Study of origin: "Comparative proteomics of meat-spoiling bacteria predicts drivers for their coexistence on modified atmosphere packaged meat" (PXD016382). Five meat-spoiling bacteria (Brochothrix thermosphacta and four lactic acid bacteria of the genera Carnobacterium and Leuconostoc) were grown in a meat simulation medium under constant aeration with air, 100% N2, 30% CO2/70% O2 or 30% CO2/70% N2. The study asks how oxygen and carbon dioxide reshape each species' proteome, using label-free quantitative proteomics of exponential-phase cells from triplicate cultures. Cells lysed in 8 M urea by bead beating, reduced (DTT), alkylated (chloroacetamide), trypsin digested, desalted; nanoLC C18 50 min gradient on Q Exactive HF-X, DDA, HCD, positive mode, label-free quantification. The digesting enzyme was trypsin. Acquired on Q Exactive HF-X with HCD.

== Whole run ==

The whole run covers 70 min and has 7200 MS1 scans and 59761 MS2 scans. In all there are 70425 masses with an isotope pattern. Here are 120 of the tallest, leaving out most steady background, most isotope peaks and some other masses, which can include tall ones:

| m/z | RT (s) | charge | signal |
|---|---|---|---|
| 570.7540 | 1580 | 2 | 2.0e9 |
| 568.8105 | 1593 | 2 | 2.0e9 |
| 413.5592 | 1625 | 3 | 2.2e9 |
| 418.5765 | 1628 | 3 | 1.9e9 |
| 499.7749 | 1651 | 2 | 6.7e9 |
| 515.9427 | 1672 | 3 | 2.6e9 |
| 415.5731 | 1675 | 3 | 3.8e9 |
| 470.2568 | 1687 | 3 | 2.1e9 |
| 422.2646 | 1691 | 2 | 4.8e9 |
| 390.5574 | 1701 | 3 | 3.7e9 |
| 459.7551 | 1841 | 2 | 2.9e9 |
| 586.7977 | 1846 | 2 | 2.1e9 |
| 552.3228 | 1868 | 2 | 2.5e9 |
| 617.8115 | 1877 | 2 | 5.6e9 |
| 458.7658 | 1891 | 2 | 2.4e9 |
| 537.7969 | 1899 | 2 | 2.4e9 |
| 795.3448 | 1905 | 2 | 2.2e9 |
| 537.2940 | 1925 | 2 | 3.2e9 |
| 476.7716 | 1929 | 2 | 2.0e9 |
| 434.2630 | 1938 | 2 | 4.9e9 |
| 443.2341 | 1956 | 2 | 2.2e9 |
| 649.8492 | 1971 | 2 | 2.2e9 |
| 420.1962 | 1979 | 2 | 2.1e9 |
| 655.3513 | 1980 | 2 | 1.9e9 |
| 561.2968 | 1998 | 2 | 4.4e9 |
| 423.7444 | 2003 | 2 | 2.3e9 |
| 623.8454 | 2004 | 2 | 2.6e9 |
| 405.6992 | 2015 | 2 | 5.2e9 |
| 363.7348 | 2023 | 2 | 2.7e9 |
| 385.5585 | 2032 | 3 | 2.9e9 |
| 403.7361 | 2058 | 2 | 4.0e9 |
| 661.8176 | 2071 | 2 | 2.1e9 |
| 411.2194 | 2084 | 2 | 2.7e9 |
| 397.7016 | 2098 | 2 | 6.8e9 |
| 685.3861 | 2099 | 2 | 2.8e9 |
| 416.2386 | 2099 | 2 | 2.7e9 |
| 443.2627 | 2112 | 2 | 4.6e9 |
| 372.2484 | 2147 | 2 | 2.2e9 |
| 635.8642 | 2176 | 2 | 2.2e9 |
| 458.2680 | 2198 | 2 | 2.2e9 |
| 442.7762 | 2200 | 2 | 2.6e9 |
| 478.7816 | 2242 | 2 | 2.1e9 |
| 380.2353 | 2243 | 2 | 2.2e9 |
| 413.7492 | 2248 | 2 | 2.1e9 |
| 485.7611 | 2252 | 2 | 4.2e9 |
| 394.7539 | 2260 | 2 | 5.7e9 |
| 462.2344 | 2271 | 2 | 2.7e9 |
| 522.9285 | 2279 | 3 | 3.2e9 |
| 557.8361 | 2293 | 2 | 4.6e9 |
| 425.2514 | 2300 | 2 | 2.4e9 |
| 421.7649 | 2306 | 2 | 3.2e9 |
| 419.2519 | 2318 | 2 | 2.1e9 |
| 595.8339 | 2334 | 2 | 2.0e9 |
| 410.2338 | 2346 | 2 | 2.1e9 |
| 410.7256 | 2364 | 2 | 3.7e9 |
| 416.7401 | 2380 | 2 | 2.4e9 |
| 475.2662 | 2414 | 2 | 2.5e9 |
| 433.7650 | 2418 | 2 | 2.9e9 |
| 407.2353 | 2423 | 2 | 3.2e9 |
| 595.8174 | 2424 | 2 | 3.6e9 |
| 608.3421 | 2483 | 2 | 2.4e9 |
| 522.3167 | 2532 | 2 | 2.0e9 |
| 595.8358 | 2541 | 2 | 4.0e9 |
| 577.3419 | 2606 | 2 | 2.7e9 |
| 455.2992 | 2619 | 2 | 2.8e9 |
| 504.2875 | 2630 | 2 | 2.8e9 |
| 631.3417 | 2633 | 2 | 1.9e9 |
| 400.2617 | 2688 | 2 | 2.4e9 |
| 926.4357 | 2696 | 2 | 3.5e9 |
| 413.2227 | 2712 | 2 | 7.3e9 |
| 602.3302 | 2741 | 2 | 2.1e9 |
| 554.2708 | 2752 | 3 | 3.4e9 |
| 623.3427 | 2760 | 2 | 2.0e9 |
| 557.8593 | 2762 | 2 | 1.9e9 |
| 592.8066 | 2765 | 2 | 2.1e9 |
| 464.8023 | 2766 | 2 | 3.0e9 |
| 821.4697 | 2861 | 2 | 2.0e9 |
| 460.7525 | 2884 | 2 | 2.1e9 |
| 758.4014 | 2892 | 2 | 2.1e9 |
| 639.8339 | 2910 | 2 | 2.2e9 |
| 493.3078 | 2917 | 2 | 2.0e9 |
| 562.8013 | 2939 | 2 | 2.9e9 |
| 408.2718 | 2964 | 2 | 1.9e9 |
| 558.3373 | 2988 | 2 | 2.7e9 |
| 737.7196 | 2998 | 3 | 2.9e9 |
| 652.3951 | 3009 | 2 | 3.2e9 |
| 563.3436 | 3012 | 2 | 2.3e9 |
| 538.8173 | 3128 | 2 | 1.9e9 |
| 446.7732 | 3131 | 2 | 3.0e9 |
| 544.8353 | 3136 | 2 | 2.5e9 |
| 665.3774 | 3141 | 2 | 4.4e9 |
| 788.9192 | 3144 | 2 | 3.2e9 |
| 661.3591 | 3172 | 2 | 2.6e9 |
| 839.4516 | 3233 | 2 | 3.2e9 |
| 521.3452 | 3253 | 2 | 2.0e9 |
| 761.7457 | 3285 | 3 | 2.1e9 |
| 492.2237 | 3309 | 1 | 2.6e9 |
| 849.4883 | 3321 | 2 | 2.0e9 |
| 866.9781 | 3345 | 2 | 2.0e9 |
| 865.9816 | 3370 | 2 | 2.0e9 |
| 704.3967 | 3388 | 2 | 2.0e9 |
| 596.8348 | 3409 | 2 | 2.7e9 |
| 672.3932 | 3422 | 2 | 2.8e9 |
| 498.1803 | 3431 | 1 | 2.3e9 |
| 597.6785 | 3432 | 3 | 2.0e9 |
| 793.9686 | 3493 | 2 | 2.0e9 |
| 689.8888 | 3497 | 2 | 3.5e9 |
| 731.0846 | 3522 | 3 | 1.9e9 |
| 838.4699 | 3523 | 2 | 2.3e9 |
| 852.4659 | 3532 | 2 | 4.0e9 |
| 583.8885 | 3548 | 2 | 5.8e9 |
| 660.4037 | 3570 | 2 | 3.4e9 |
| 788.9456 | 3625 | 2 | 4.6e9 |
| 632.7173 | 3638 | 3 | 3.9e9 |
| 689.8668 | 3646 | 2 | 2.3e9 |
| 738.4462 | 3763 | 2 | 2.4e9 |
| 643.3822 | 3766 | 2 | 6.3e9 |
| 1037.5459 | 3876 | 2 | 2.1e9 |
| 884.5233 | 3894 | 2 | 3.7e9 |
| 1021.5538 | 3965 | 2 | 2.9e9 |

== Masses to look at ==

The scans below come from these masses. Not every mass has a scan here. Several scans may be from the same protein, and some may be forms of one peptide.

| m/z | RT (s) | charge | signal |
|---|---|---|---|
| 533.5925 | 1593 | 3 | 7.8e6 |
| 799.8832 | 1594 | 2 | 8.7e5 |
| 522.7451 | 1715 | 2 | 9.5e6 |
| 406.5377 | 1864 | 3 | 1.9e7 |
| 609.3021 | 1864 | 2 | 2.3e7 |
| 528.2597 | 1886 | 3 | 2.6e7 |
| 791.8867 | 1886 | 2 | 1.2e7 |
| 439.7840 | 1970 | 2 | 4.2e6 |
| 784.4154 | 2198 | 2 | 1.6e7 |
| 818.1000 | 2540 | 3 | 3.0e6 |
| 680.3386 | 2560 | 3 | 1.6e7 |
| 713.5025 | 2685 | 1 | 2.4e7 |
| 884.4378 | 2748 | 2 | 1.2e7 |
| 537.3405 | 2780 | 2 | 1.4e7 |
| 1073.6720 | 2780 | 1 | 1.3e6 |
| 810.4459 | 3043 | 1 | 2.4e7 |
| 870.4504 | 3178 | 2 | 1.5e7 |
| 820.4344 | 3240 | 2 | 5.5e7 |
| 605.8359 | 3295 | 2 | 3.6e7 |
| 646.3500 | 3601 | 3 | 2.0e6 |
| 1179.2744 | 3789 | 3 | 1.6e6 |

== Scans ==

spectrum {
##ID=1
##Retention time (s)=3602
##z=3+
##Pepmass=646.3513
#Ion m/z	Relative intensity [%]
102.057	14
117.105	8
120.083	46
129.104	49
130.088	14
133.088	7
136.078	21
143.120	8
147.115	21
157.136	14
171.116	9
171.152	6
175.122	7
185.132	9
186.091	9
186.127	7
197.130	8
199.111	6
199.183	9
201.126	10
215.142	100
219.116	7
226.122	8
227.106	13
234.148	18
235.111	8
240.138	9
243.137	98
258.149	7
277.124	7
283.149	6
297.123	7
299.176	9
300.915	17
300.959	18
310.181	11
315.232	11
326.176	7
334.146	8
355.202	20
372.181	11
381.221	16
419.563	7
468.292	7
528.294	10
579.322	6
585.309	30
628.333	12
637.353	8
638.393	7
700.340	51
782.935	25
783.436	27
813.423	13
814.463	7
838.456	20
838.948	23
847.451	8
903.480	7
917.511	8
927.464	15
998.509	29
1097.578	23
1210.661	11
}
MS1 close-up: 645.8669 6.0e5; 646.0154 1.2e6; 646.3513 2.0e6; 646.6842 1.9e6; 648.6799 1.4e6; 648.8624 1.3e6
Ion assignments:
- 215.142: a2
- 243.137: b2
- 700.340: y6
- 129.104: y1-H2O
- 120.083: immonium F
- 585.309: y5
- 998.509: y9
- 783.436: y14^2+ M+1
- 782.935: y14^2+
- 838.948: y15-NH3^2+
- 1097.578: y10
- 147.115: y1
- 355.202: int. PEK
- 838.456: y15-H2O^2+
- 234.148: y2
- 381.221: y3
- 927.464: y8
- 102.057: immonium E
- 130.088: y1-NH3
- 813.423: y7
- 227.106: int. EP
- 1210.661: y11
- 372.181: b3
- 528.294: y4
- 186.091: int. AN
- 299.176: int. ANI
- 171.116: int. VA
- 240.138: int. EK-H2O
- 847.451: y15^2+
- 235.111: int. FS
- 143.120: int. VA-CO
- 468.292: int. PEKI
- 258.149: int. EK
- 638.393: int. PEKIVA
- 199.111: int. EP-CO
Suggested sequence: LEEPEKIVANIDGFFSK as its M+1 isotope
Chance of being right: 0.99
From: Coenzyme A biosynthesis bifunctional protein CoaBC (coaBC, A0A2X0R907)

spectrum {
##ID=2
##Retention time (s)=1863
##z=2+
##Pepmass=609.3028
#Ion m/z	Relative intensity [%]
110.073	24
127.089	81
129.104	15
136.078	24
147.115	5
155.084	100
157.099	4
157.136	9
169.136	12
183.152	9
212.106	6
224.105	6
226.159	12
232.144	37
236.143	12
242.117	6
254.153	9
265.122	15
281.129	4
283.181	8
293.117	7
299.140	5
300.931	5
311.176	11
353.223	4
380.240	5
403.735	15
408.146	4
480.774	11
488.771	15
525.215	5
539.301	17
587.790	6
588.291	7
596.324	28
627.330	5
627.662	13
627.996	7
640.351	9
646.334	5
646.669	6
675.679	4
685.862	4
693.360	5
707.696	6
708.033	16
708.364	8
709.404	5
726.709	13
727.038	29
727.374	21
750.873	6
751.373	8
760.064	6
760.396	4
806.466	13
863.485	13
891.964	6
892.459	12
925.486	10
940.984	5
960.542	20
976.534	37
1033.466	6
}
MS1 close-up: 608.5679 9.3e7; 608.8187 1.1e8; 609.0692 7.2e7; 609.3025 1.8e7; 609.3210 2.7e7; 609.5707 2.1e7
Ion assignments:
- 110.073: immonium H
- 136.078: immonium Y
- 265.122: a2
- 129.104: y1-H2O
- 925.486: y8
- 640.351: y5
- 293.117: b2
- 147.115: y1
- 408.146: b3
Suggested sequence: YEDAVHQLDK
Chance of being right: 0.90
From: Endonuclease MutS2 (mutSB, A0A1D2L830)

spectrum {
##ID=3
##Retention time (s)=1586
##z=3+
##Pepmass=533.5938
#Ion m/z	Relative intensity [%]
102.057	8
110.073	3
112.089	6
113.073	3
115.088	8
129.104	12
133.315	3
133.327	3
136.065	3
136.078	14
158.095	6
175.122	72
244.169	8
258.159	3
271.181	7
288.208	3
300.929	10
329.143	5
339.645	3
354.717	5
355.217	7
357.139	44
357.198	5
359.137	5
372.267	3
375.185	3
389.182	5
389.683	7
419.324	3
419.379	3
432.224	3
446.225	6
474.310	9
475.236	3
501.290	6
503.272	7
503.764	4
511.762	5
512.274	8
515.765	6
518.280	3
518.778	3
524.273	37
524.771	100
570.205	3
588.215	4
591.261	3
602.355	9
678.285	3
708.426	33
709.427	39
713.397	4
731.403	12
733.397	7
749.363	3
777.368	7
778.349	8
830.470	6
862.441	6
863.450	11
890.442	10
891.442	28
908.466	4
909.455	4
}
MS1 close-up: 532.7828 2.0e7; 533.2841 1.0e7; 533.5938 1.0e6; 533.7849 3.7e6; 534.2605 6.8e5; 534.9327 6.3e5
Ion assignments:
- 136.078: immonium Y
- 129.104: y1-H2O
- 731.403: y6
- 602.355: y5
- 244.169: y2
- 102.057: a1
- 830.470: y7
- 357.198: y6-H2O^2+
- 588.215: b5-H2O
- 713.397: y6-H2O
- 372.267: y3
Suggested sequence: ENNM[Oxidation]TYVETEKPK
Chance of being right: 0.90
From: Endonuclease MutS2 (mutSB, A0A1D2L830)

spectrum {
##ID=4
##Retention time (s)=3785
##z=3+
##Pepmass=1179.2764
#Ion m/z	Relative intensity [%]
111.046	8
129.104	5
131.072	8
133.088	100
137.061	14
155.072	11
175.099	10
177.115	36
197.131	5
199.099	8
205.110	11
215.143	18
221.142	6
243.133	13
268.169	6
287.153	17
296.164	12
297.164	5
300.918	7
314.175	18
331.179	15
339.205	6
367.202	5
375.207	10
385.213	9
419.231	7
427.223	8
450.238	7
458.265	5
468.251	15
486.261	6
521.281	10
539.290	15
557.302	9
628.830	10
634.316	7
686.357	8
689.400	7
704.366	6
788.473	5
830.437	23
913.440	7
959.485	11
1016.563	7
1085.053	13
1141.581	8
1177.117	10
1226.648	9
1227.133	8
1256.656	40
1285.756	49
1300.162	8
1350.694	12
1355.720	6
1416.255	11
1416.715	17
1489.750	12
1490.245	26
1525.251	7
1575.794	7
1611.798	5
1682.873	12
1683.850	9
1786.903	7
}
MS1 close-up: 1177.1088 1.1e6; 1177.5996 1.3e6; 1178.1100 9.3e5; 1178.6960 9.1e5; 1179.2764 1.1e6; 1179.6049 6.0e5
Ion assignments:
- 1256.656: y11
- 1490.245: y27^2+ M+1
- 830.437: y7
- 314.175: b3
- 215.143: a2
- 468.251: b5-H2O
- 539.290: b6-H2O
- 1085.053: y20^2+
- 243.133: b2
- 1682.873: y15
- 1489.750: y27^2+
- 1350.694: y25^2+
- 296.164: b3-H2O
- 959.485: y8
- 1177.117: y22^2+
- 628.830: y11^2+
- 557.302: b6
- 1226.648: y23^2+
- 385.213: b4
- 1300.162: y24^2+
- 686.357: b7-H2O
- 1141.581: y21^2+
- 427.223: int. PTEV
- 1525.251: y28^2+
- 1575.794: y29^2+
- 634.316: y5
- 419.231: int. TFVA
- 704.366: b7
- 486.261: b5
- 1355.720: y12
- 129.104: y1-H2O
- 367.202: b4-H2O
- 458.265: a5
Suggested sequence: ELAATAFMTFVAIGEDGKPTEVPTVEPVTEEQK as its M+1 isotope
Chance of being right: 0.99
From: Acyl-CoA thioesterase (ykhA, A0A1D2JWZ4)

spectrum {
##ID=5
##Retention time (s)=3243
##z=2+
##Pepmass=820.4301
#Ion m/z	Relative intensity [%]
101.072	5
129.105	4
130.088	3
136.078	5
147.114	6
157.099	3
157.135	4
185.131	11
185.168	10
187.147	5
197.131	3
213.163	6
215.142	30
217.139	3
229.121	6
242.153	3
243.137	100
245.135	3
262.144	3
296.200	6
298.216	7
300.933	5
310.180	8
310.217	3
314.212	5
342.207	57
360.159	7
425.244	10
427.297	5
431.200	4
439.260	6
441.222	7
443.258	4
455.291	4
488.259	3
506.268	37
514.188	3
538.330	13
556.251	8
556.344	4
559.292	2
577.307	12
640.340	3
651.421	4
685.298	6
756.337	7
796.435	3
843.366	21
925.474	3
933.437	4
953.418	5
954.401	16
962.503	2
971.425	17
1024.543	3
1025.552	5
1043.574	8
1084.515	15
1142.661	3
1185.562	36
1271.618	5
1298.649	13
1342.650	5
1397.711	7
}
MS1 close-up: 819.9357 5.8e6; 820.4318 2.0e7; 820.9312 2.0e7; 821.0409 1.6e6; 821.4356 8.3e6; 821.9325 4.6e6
Ion assignments:
- 243.137: b2
- 342.207: b3
- 1185.562: y10
- 215.142: a2
- 843.366: y7
- 971.425: y8
- 954.401: y8-NH3
- 1084.515: y9
- 538.330: b5-H2O
- 1298.649: y11
- 185.168: int. VI-CO
- 310.180: y2
- 556.251: y4
- 1397.711: y12
- 756.337: y6
- 441.222: y3
- 147.114: y1
- 213.163: int. VI
- 229.121: int. EV
- 685.298: y5
- 136.078: immonium Y
- 427.297: a4
- 101.072: immonium Q
- 314.212: a3
- 953.418: y8-H2O
- 455.291: b4
- 443.258: int. EVIT
- 651.421: b6-H2O
- 556.344: b5
- 129.105: y1-H2O
- 130.088: y1-NH3
- 242.153: int. IQ
Suggested sequence: IEVITIQSAEDMYK
Chance of being right: 0.99
From: Coenzyme A biosynthesis bifunctional protein CoaBC (coaBC, A0A2X0R907)

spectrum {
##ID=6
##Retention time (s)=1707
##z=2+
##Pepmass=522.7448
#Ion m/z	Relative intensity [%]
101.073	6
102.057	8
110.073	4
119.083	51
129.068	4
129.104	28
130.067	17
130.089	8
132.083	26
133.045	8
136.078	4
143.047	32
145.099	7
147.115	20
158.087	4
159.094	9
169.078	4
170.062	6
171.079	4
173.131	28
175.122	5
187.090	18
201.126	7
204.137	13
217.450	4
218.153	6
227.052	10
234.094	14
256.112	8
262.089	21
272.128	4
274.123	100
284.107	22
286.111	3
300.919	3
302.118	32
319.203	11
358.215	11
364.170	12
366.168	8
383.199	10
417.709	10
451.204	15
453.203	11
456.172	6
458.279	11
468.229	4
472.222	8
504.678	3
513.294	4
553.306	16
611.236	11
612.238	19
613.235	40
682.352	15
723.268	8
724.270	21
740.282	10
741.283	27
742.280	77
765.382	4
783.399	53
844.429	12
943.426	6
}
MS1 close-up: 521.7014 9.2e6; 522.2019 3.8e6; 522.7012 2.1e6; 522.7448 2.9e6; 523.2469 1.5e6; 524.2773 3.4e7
Ion assignments:
- 783.399: y7
- 129.104: y1-H2O
- 262.089: b2
- 147.115: y1
- 553.306: y5
- 682.352: y6
- 234.094: a2
- 319.203: y3
- 383.199: y7-H2O^2+
- 472.222: y8^2+
- 130.089: y1-NH3
- 133.045: immonium C(cam)
- 102.057: immonium E
- 201.126: y2-NH3
- 943.426: y8
- 218.153: y2
- 765.382: y7-H2O
Suggested sequence: TC[Carbamidomethyl]TESFTAK
Chance of being right: 0.99
From: Acyl-CoA thioesterase (ykhA, A0A1D2JWZ4)

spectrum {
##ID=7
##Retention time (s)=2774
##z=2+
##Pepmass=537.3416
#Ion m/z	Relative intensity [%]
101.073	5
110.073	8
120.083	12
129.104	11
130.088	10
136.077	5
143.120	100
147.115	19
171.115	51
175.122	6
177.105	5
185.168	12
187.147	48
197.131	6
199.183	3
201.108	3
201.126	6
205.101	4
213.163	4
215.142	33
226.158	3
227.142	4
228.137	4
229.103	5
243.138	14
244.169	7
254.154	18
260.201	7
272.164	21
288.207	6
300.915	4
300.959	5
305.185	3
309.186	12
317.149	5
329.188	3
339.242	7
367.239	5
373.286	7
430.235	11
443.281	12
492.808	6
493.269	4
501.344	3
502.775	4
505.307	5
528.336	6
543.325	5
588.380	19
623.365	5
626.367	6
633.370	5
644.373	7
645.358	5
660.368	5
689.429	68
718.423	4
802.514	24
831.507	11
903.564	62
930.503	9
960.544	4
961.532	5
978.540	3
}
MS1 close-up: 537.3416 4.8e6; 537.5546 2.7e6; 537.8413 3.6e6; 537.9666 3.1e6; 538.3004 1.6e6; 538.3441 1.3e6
Ion assignments:
- 143.120: a2
- 689.429: y6
- 903.564: y8
- 171.115: b2
- 187.147: int. TL-CO
- 215.142: int. TL
- 802.514: y7
- 272.164: b3
- 588.380: y5
- 147.115: y1
- 254.154: b3-H2O
- 443.281: y8-H2O^2+
- 430.235: int. LTSQ
- 129.104: y1-H2O
- 130.088: y1-NH3
- 244.169: a3
- 260.201: y2
- 373.286: y3
- 197.131: int. TL-H2O
- 201.126: int. VT
- 528.336: precursor-H2O^2+
- 101.073: immonium Q
- 367.239: b4-H2O
- 317.149: int. TSQ
- 329.188: int. SQL
- 501.344: y4
Suggested sequence: AVTLTSQLIK
Chance of being right: 0.99
From: Coenzyme A biosynthesis bifunctional protein CoaBC (coaBC, A0A2X0R907)

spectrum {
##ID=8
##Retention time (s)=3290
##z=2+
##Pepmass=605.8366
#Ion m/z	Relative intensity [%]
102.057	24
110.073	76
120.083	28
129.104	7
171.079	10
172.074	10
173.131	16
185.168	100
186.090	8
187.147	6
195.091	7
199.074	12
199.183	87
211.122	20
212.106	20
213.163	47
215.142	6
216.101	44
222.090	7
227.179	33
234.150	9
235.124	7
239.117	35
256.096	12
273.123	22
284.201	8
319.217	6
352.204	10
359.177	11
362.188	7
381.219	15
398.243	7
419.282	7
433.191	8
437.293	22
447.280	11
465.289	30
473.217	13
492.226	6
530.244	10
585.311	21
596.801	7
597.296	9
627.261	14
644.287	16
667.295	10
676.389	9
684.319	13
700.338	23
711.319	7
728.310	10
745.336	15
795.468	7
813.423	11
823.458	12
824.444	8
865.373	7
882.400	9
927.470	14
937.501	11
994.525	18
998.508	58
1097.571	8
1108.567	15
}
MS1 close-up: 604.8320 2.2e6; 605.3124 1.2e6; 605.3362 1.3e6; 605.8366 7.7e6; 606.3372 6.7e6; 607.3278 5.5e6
Ion assignments:
- 185.168: a2
- 998.508: y9
- 213.163: b2
- 120.083: immonium F
- 700.338: y6
- 585.311: y5
- 381.219: y3
- 927.470: y8
- 813.423: y7
- 234.150: y2
- 1097.571: y10
- 284.201: b3
- 129.104: y1-H2O
- 398.243: b4
Suggested sequence: IVANIDGFFSK
Chance of being right: 0.99
From: Coenzyme A biosynthesis bifunctional protein CoaBC (coaBC, A0A2X0R907)

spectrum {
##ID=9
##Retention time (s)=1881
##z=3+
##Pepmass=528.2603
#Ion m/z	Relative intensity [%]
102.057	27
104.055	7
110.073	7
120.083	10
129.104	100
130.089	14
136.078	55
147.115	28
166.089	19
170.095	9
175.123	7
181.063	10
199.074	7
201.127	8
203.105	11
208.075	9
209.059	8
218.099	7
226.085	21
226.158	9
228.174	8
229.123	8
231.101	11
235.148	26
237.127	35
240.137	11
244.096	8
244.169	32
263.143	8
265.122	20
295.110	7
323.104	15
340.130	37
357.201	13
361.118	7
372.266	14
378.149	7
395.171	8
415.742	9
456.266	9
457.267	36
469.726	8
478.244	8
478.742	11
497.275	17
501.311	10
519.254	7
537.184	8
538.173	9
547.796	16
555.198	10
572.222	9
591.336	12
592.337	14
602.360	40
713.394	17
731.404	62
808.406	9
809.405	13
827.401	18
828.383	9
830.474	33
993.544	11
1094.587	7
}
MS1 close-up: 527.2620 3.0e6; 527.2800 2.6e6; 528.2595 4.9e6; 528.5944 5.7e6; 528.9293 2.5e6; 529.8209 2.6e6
Compared with scan 3, the neutral mass is about 16.00 Da lighter. The peaks in common include that scan's y2, y3, y5, y6 and y7.
Ion assignments:
- 129.104: y1-H2O
- 731.404: y6
- 136.078: immonium Y
- 602.360: y5
- 340.130: b3-H2O
- 237.127: int. TY-CO
- 830.474: y7
- 244.169: y2
- 147.115: y1
- 102.057: a1
- 235.148: int. YV-CO
- 226.085: b2-H2O
- 265.122: int. TY
- 713.394: y6-H2O
- 497.275: y8^2+
- 547.796: y9^2+
- 372.266: y3
- 130.089: y1-NH3
- 357.201: y6-H2O^2+
- 993.544: y8
- 231.101: int. ET
- 203.105: int. ET-CO
- 501.311: y4
- 226.158: y2-H2O
- 572.222: b5-H2O
- 415.742: y7^2+
- 229.123: int. VE
- 263.143: int. YV
- 244.096: b2
- 201.127: int. VE-CO
- 1094.587: y9
- 104.055: immonium M
Suggested sequence: ENNMTYVETEKPK
Chance of being right: 0.99
From: Endonuclease MutS2 (mutSB, A0A1D2L830)

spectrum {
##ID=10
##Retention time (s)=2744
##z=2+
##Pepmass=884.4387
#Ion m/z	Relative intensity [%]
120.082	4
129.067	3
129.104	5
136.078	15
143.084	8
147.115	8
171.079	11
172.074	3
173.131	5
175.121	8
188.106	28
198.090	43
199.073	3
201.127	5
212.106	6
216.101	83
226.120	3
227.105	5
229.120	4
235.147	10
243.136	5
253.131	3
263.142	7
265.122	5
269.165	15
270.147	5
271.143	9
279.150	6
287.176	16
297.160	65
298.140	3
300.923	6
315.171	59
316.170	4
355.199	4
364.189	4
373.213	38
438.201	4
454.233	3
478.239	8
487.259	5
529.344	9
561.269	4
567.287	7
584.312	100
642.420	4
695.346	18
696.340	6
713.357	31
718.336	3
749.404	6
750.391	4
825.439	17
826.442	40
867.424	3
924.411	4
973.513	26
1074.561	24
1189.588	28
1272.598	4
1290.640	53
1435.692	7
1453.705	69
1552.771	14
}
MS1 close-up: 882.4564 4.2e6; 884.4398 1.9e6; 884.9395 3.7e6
Ion assignments:
- 584.312: y5
- 216.101: b2
- 1453.705: y12
- 297.160: b3-H2O
- 315.171: b3
- 1290.640: y11
- 198.090: b2-H2O
- 826.442: y7
- 373.213: y3
- 713.357: y6
- 1189.588: y10
- 188.106: a2
- 973.513: y8
- 1074.561: y9
- 695.346: y6-H2O
- 287.176: a3
- 136.078: immonium Y
- 1552.771: y13
- 235.147: int. VY-CO
- 478.239: b4
- 147.115: y1
- 1435.692: y12-H2O
- 263.142: int. VY
- 567.287: y5-NH3
- 212.106: int. PN
- 265.122: int. YT
- 487.259: y4
- 129.104: y1-H2O
- 173.131: int. TV-CO
- 227.105: int. EP
- 201.127: int. TV
- 243.136: int. IE
- 364.189: int. TVY
- 561.269: b5-H2O
- 355.199: y3-H2O
- 120.082: immonium F
- 199.073: b2-NH3
- 454.233: int. IEPN
Suggested sequence: NTVYTDTFIEPNPEK
Chance of being right: 0.99
From: Coenzyme A biosynthesis bifunctional protein CoaBC (coaBC, A0A2X0R907)

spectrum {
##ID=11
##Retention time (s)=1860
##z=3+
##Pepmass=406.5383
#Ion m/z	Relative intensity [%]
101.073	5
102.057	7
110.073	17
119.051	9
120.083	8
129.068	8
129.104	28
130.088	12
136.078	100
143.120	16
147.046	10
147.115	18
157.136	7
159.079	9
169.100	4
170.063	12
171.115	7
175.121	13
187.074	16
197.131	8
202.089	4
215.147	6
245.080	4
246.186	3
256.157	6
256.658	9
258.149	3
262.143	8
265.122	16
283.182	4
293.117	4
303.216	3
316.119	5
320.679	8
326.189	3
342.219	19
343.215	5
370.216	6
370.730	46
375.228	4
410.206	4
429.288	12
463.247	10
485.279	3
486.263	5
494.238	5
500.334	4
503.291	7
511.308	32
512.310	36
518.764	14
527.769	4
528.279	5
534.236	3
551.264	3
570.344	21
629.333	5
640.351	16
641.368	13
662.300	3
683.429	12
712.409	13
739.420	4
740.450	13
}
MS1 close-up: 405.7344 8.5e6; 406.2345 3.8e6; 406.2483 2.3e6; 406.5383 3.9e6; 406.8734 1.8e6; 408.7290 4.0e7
The same neutral mass as scan 2, at another charge and at about the same time. The peaks in common include that scan's b2, y1 and y5.
Ion assignments:
- 136.078: immonium Y
- 129.104: y1-H2O
- 147.115: y1
- 110.073: immonium H
- 265.122: a2
- 640.351: y5
- 518.764: y9-H2O^2+
- 130.088: y1-NH3
- 463.247: y8^2+
- 320.679: y5^2+
- 262.143: y2
- 503.291: y4
- 102.057: immonium E
- 370.216: y6^2+
- 101.073: immonium Q
- 486.263: y4-NH3
- 316.119: int. EDA
- 739.420: y6
- 527.769: y9^2+
- 375.228: y3
- 293.117: b2
- 485.279: y4-H2O
Suggested sequence: YEDAVHQLDK
Chance of being right: 0.99
From: Endonuclease MutS2 (mutSB, A0A1D2L830)

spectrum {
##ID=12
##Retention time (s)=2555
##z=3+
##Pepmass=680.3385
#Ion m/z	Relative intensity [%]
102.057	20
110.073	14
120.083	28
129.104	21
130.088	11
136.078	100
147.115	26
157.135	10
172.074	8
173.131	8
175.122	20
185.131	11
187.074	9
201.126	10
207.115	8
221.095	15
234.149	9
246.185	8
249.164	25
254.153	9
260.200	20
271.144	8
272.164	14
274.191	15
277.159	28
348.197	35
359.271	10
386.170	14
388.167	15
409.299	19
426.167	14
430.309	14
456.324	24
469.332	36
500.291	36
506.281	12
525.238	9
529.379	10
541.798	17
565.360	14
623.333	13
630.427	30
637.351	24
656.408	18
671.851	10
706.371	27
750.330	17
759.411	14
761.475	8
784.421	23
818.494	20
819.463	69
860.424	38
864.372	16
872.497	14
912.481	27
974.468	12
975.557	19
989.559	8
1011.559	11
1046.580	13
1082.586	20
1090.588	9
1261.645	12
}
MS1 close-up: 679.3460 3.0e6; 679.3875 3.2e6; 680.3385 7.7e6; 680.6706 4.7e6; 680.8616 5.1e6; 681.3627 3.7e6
Ion assignments:
- 136.078: immonium Y
- 630.427: y6
- 147.115: y1
- 129.104: y1-H2O
- 260.200: y2
- 818.494: y8
- 102.057: immonium E
- 750.330: b7
- 864.372: b8
- 388.167: b3
- 386.170: int. AANE
- 110.073: immonium H
- 430.309: y4
- 272.164: int. TVA
- 1046.580: y11
- 130.088: y1-NH3
- 529.379: y5
- 671.851: y14-H2O^2+
- 359.271: y3
- 254.153: int. TVA-H2O
- 761.475: y7
- 989.559: y10
Suggested sequence: SYHYGAANEGGNGMTVAVLK
Chance of being right: 0.99
From: Endonuclease MutS2 (mutSB, A0A1D2L830)
Likely also present: IYAVQFHPEVR (2+), giving y1 175.122, y2 274.191, b2 277.159, b3 348.197, y4 500.291, y5 637.351, y6 784.421, y7 912.481, y9 1082.586

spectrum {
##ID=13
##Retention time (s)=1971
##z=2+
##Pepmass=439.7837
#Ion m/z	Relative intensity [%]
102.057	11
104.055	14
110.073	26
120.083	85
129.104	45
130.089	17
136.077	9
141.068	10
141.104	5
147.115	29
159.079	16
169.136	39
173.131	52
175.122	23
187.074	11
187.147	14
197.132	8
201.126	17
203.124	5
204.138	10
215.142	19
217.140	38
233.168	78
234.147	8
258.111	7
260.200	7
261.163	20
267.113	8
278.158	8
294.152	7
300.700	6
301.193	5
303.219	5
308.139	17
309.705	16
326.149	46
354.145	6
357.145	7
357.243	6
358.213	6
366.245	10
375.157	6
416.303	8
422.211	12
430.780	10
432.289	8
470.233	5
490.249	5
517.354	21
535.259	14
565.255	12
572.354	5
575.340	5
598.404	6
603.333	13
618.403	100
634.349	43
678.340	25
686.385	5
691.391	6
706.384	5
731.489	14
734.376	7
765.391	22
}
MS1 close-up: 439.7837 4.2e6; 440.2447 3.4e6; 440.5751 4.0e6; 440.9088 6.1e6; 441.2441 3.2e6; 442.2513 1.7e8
Ion assignments:
- 618.403: y5
- 120.083: immonium F
- 233.168: a2
- 175.122: y1
- 517.354: y4
- 261.163: b2
- 309.705: y5^2+
- 731.489: y6
- 366.245: y6^2+
- 430.780: precursor-H2O^2+
- 416.303: y3
- 300.700: y5-H2O^2+
- 357.243: y6-H2O^2+
- 303.219: y2
- 301.193: y5-NH3^2+
Suggested sequence: FLTTIKR
Chance of being right: 0.99
From: Endonuclease MutS2 (mutSB, A0A1D2L830)

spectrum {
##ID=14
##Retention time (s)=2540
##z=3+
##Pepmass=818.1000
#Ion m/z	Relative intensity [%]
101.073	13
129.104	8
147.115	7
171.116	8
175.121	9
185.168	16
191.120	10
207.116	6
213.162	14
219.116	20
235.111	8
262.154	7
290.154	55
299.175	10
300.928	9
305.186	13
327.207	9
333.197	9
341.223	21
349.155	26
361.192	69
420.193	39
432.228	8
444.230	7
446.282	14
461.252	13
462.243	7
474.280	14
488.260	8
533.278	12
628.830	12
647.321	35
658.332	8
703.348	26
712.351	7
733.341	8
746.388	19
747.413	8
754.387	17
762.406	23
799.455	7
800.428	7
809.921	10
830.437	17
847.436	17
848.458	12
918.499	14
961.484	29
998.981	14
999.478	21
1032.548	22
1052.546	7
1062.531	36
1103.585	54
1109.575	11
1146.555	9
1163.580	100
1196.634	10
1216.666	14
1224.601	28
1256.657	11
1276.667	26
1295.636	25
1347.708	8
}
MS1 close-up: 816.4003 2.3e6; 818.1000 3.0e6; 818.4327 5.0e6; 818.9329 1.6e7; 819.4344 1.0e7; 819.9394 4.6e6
Ion assignments:
- 1276.667: b13-NH3
- 341.223: b4
- 830.437: y7
- 101.073: immonium Q
- 628.830: y11^2+
- 1256.657: y11
- 1196.634: b12
- 129.104: y1-H2O
- 171.116: b2
- 747.413: b15^2+
- 147.115: y1
Suggested sequence: VAIGEDGKPTEVPTVEPVTEEQK
Chance of being right: 0.50
Next best: something unlisted [0.50]
From: Acyl-CoA thioesterase (ykhA, A0A1D2JWZ4), if the peptide is right

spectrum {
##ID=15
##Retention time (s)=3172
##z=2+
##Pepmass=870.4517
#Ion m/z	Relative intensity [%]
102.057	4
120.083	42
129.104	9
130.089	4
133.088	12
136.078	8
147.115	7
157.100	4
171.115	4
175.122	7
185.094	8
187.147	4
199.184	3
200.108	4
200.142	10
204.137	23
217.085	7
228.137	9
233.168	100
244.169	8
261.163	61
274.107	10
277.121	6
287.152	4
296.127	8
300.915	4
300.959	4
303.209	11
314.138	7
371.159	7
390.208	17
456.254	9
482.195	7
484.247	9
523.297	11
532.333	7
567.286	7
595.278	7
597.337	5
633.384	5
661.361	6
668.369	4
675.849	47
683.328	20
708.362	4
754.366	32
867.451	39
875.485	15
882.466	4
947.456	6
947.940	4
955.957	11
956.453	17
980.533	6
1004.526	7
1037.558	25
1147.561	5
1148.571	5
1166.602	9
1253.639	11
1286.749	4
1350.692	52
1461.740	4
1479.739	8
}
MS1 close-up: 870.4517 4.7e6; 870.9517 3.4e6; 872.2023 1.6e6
Ion assignments:
- 233.168: a2
- 261.163: b2
- 1350.692: y13
- 675.849: y13^2+
- 120.083: immonium F
- 867.451: y8
- 754.366: y7
- 1037.558: y10
- 204.137: y2
- 683.328: y6
- 390.208: b3
- 1253.639: y12
- 303.209: y3
- 523.297: y5
- 274.107: int. SEG
- 484.247: int. PSEGI
- 1166.602: y11
- 129.104: y1-H2O
- 185.094: int. PS
- 1479.739: y14
- 296.127: int. EPS-H2O
- 136.078: immonium Y
- 314.138: int. EPS
- 147.115: y1
- 217.085: int. SE
- 371.159: int. PSEG
- 980.533: y9
- 597.337: int. PSEGIL
- 157.100: int. VG
- 171.115: int. GI
- 102.057: immonium E
- 130.089: y1-NH3
Suggested sequence: FIEPSEGILAC[Carbamidomethyl]GYVGK
Chance of being right: 0.99
From: Coenzyme A biosynthesis bifunctional protein CoaBC (coaBC, A0A2X0R907)

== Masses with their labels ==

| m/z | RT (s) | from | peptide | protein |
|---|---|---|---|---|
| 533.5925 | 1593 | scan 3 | ENNM[Oxidation]TYVETEKPK | mutSB |
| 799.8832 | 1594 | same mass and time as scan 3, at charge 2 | ENNM[Oxidation]TYVETEKPK | mutSB |
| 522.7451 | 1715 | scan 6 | TC[Carbamidomethyl]TESFTAK | ykhA |
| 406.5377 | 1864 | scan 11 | YEDAVHQLDK | mutSB |
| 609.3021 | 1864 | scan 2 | YEDAVHQLDK | mutSB |
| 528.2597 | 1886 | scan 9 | ENNMTYVETEKPK | mutSB |
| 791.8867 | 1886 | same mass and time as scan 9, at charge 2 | ENNMTYVETEKPK | mutSB |
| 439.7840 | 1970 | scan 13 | FLTTIKR | mutSB |
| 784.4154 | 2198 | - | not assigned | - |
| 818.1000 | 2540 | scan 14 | VAIGEDGKPTEVPTVEPVTEEQK (uncertain) | ykhA, if the peptide is right |
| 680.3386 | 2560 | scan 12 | SYHYGAANEGGNGMTVAVLK | mutSB |
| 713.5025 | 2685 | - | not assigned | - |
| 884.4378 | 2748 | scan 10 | NTVYTDTFIEPNPEK | coaBC |
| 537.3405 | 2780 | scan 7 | AVTLTSQLIK | coaBC |
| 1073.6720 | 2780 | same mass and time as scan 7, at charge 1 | AVTLTSQLIK | coaBC |
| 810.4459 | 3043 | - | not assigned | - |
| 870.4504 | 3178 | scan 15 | FIEPSEGILAC[Carbamidomethyl]GYVGK | coaBC |
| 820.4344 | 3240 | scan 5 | IEVITIQSAEDMYK | coaBC |
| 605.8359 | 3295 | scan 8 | IVANIDGFFSK | coaBC |
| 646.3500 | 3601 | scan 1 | LEEPEKIVANIDGFFSK as its M+1 isotope | coaBC |
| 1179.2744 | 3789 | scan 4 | ELAATAFMTFVAIGEDGKPTEVPTVEPVTEEQK as its M+1 isotope | ykhA |

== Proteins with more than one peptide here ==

- Scans 1, 5, 7, 8, 10 and 15: 6 peptides of Coenzyme A biosynthesis bifunctional protein CoaBC (coaBC, A0A2X0R907). These scans cover residues 19-28, 56-70, 146-161, 164-180 and 244-257 of its 401 residues.
- Scans 2, 3, 9, 11, 12 and 13: 4 peptides of Endonuclease MutS2 (mutSB, A0A1D2L830). These scans cover residues 679-691, 695-701, 716-725 and 765-784 of its 784 residues.
- Scans 4 and 6: 2 peptides of Acyl-CoA thioesterase (ykhA, A0A1D2JWZ4). These scans cover residues 6-14 and 105-137 of its 172 residues. Scan 14 may belong here too.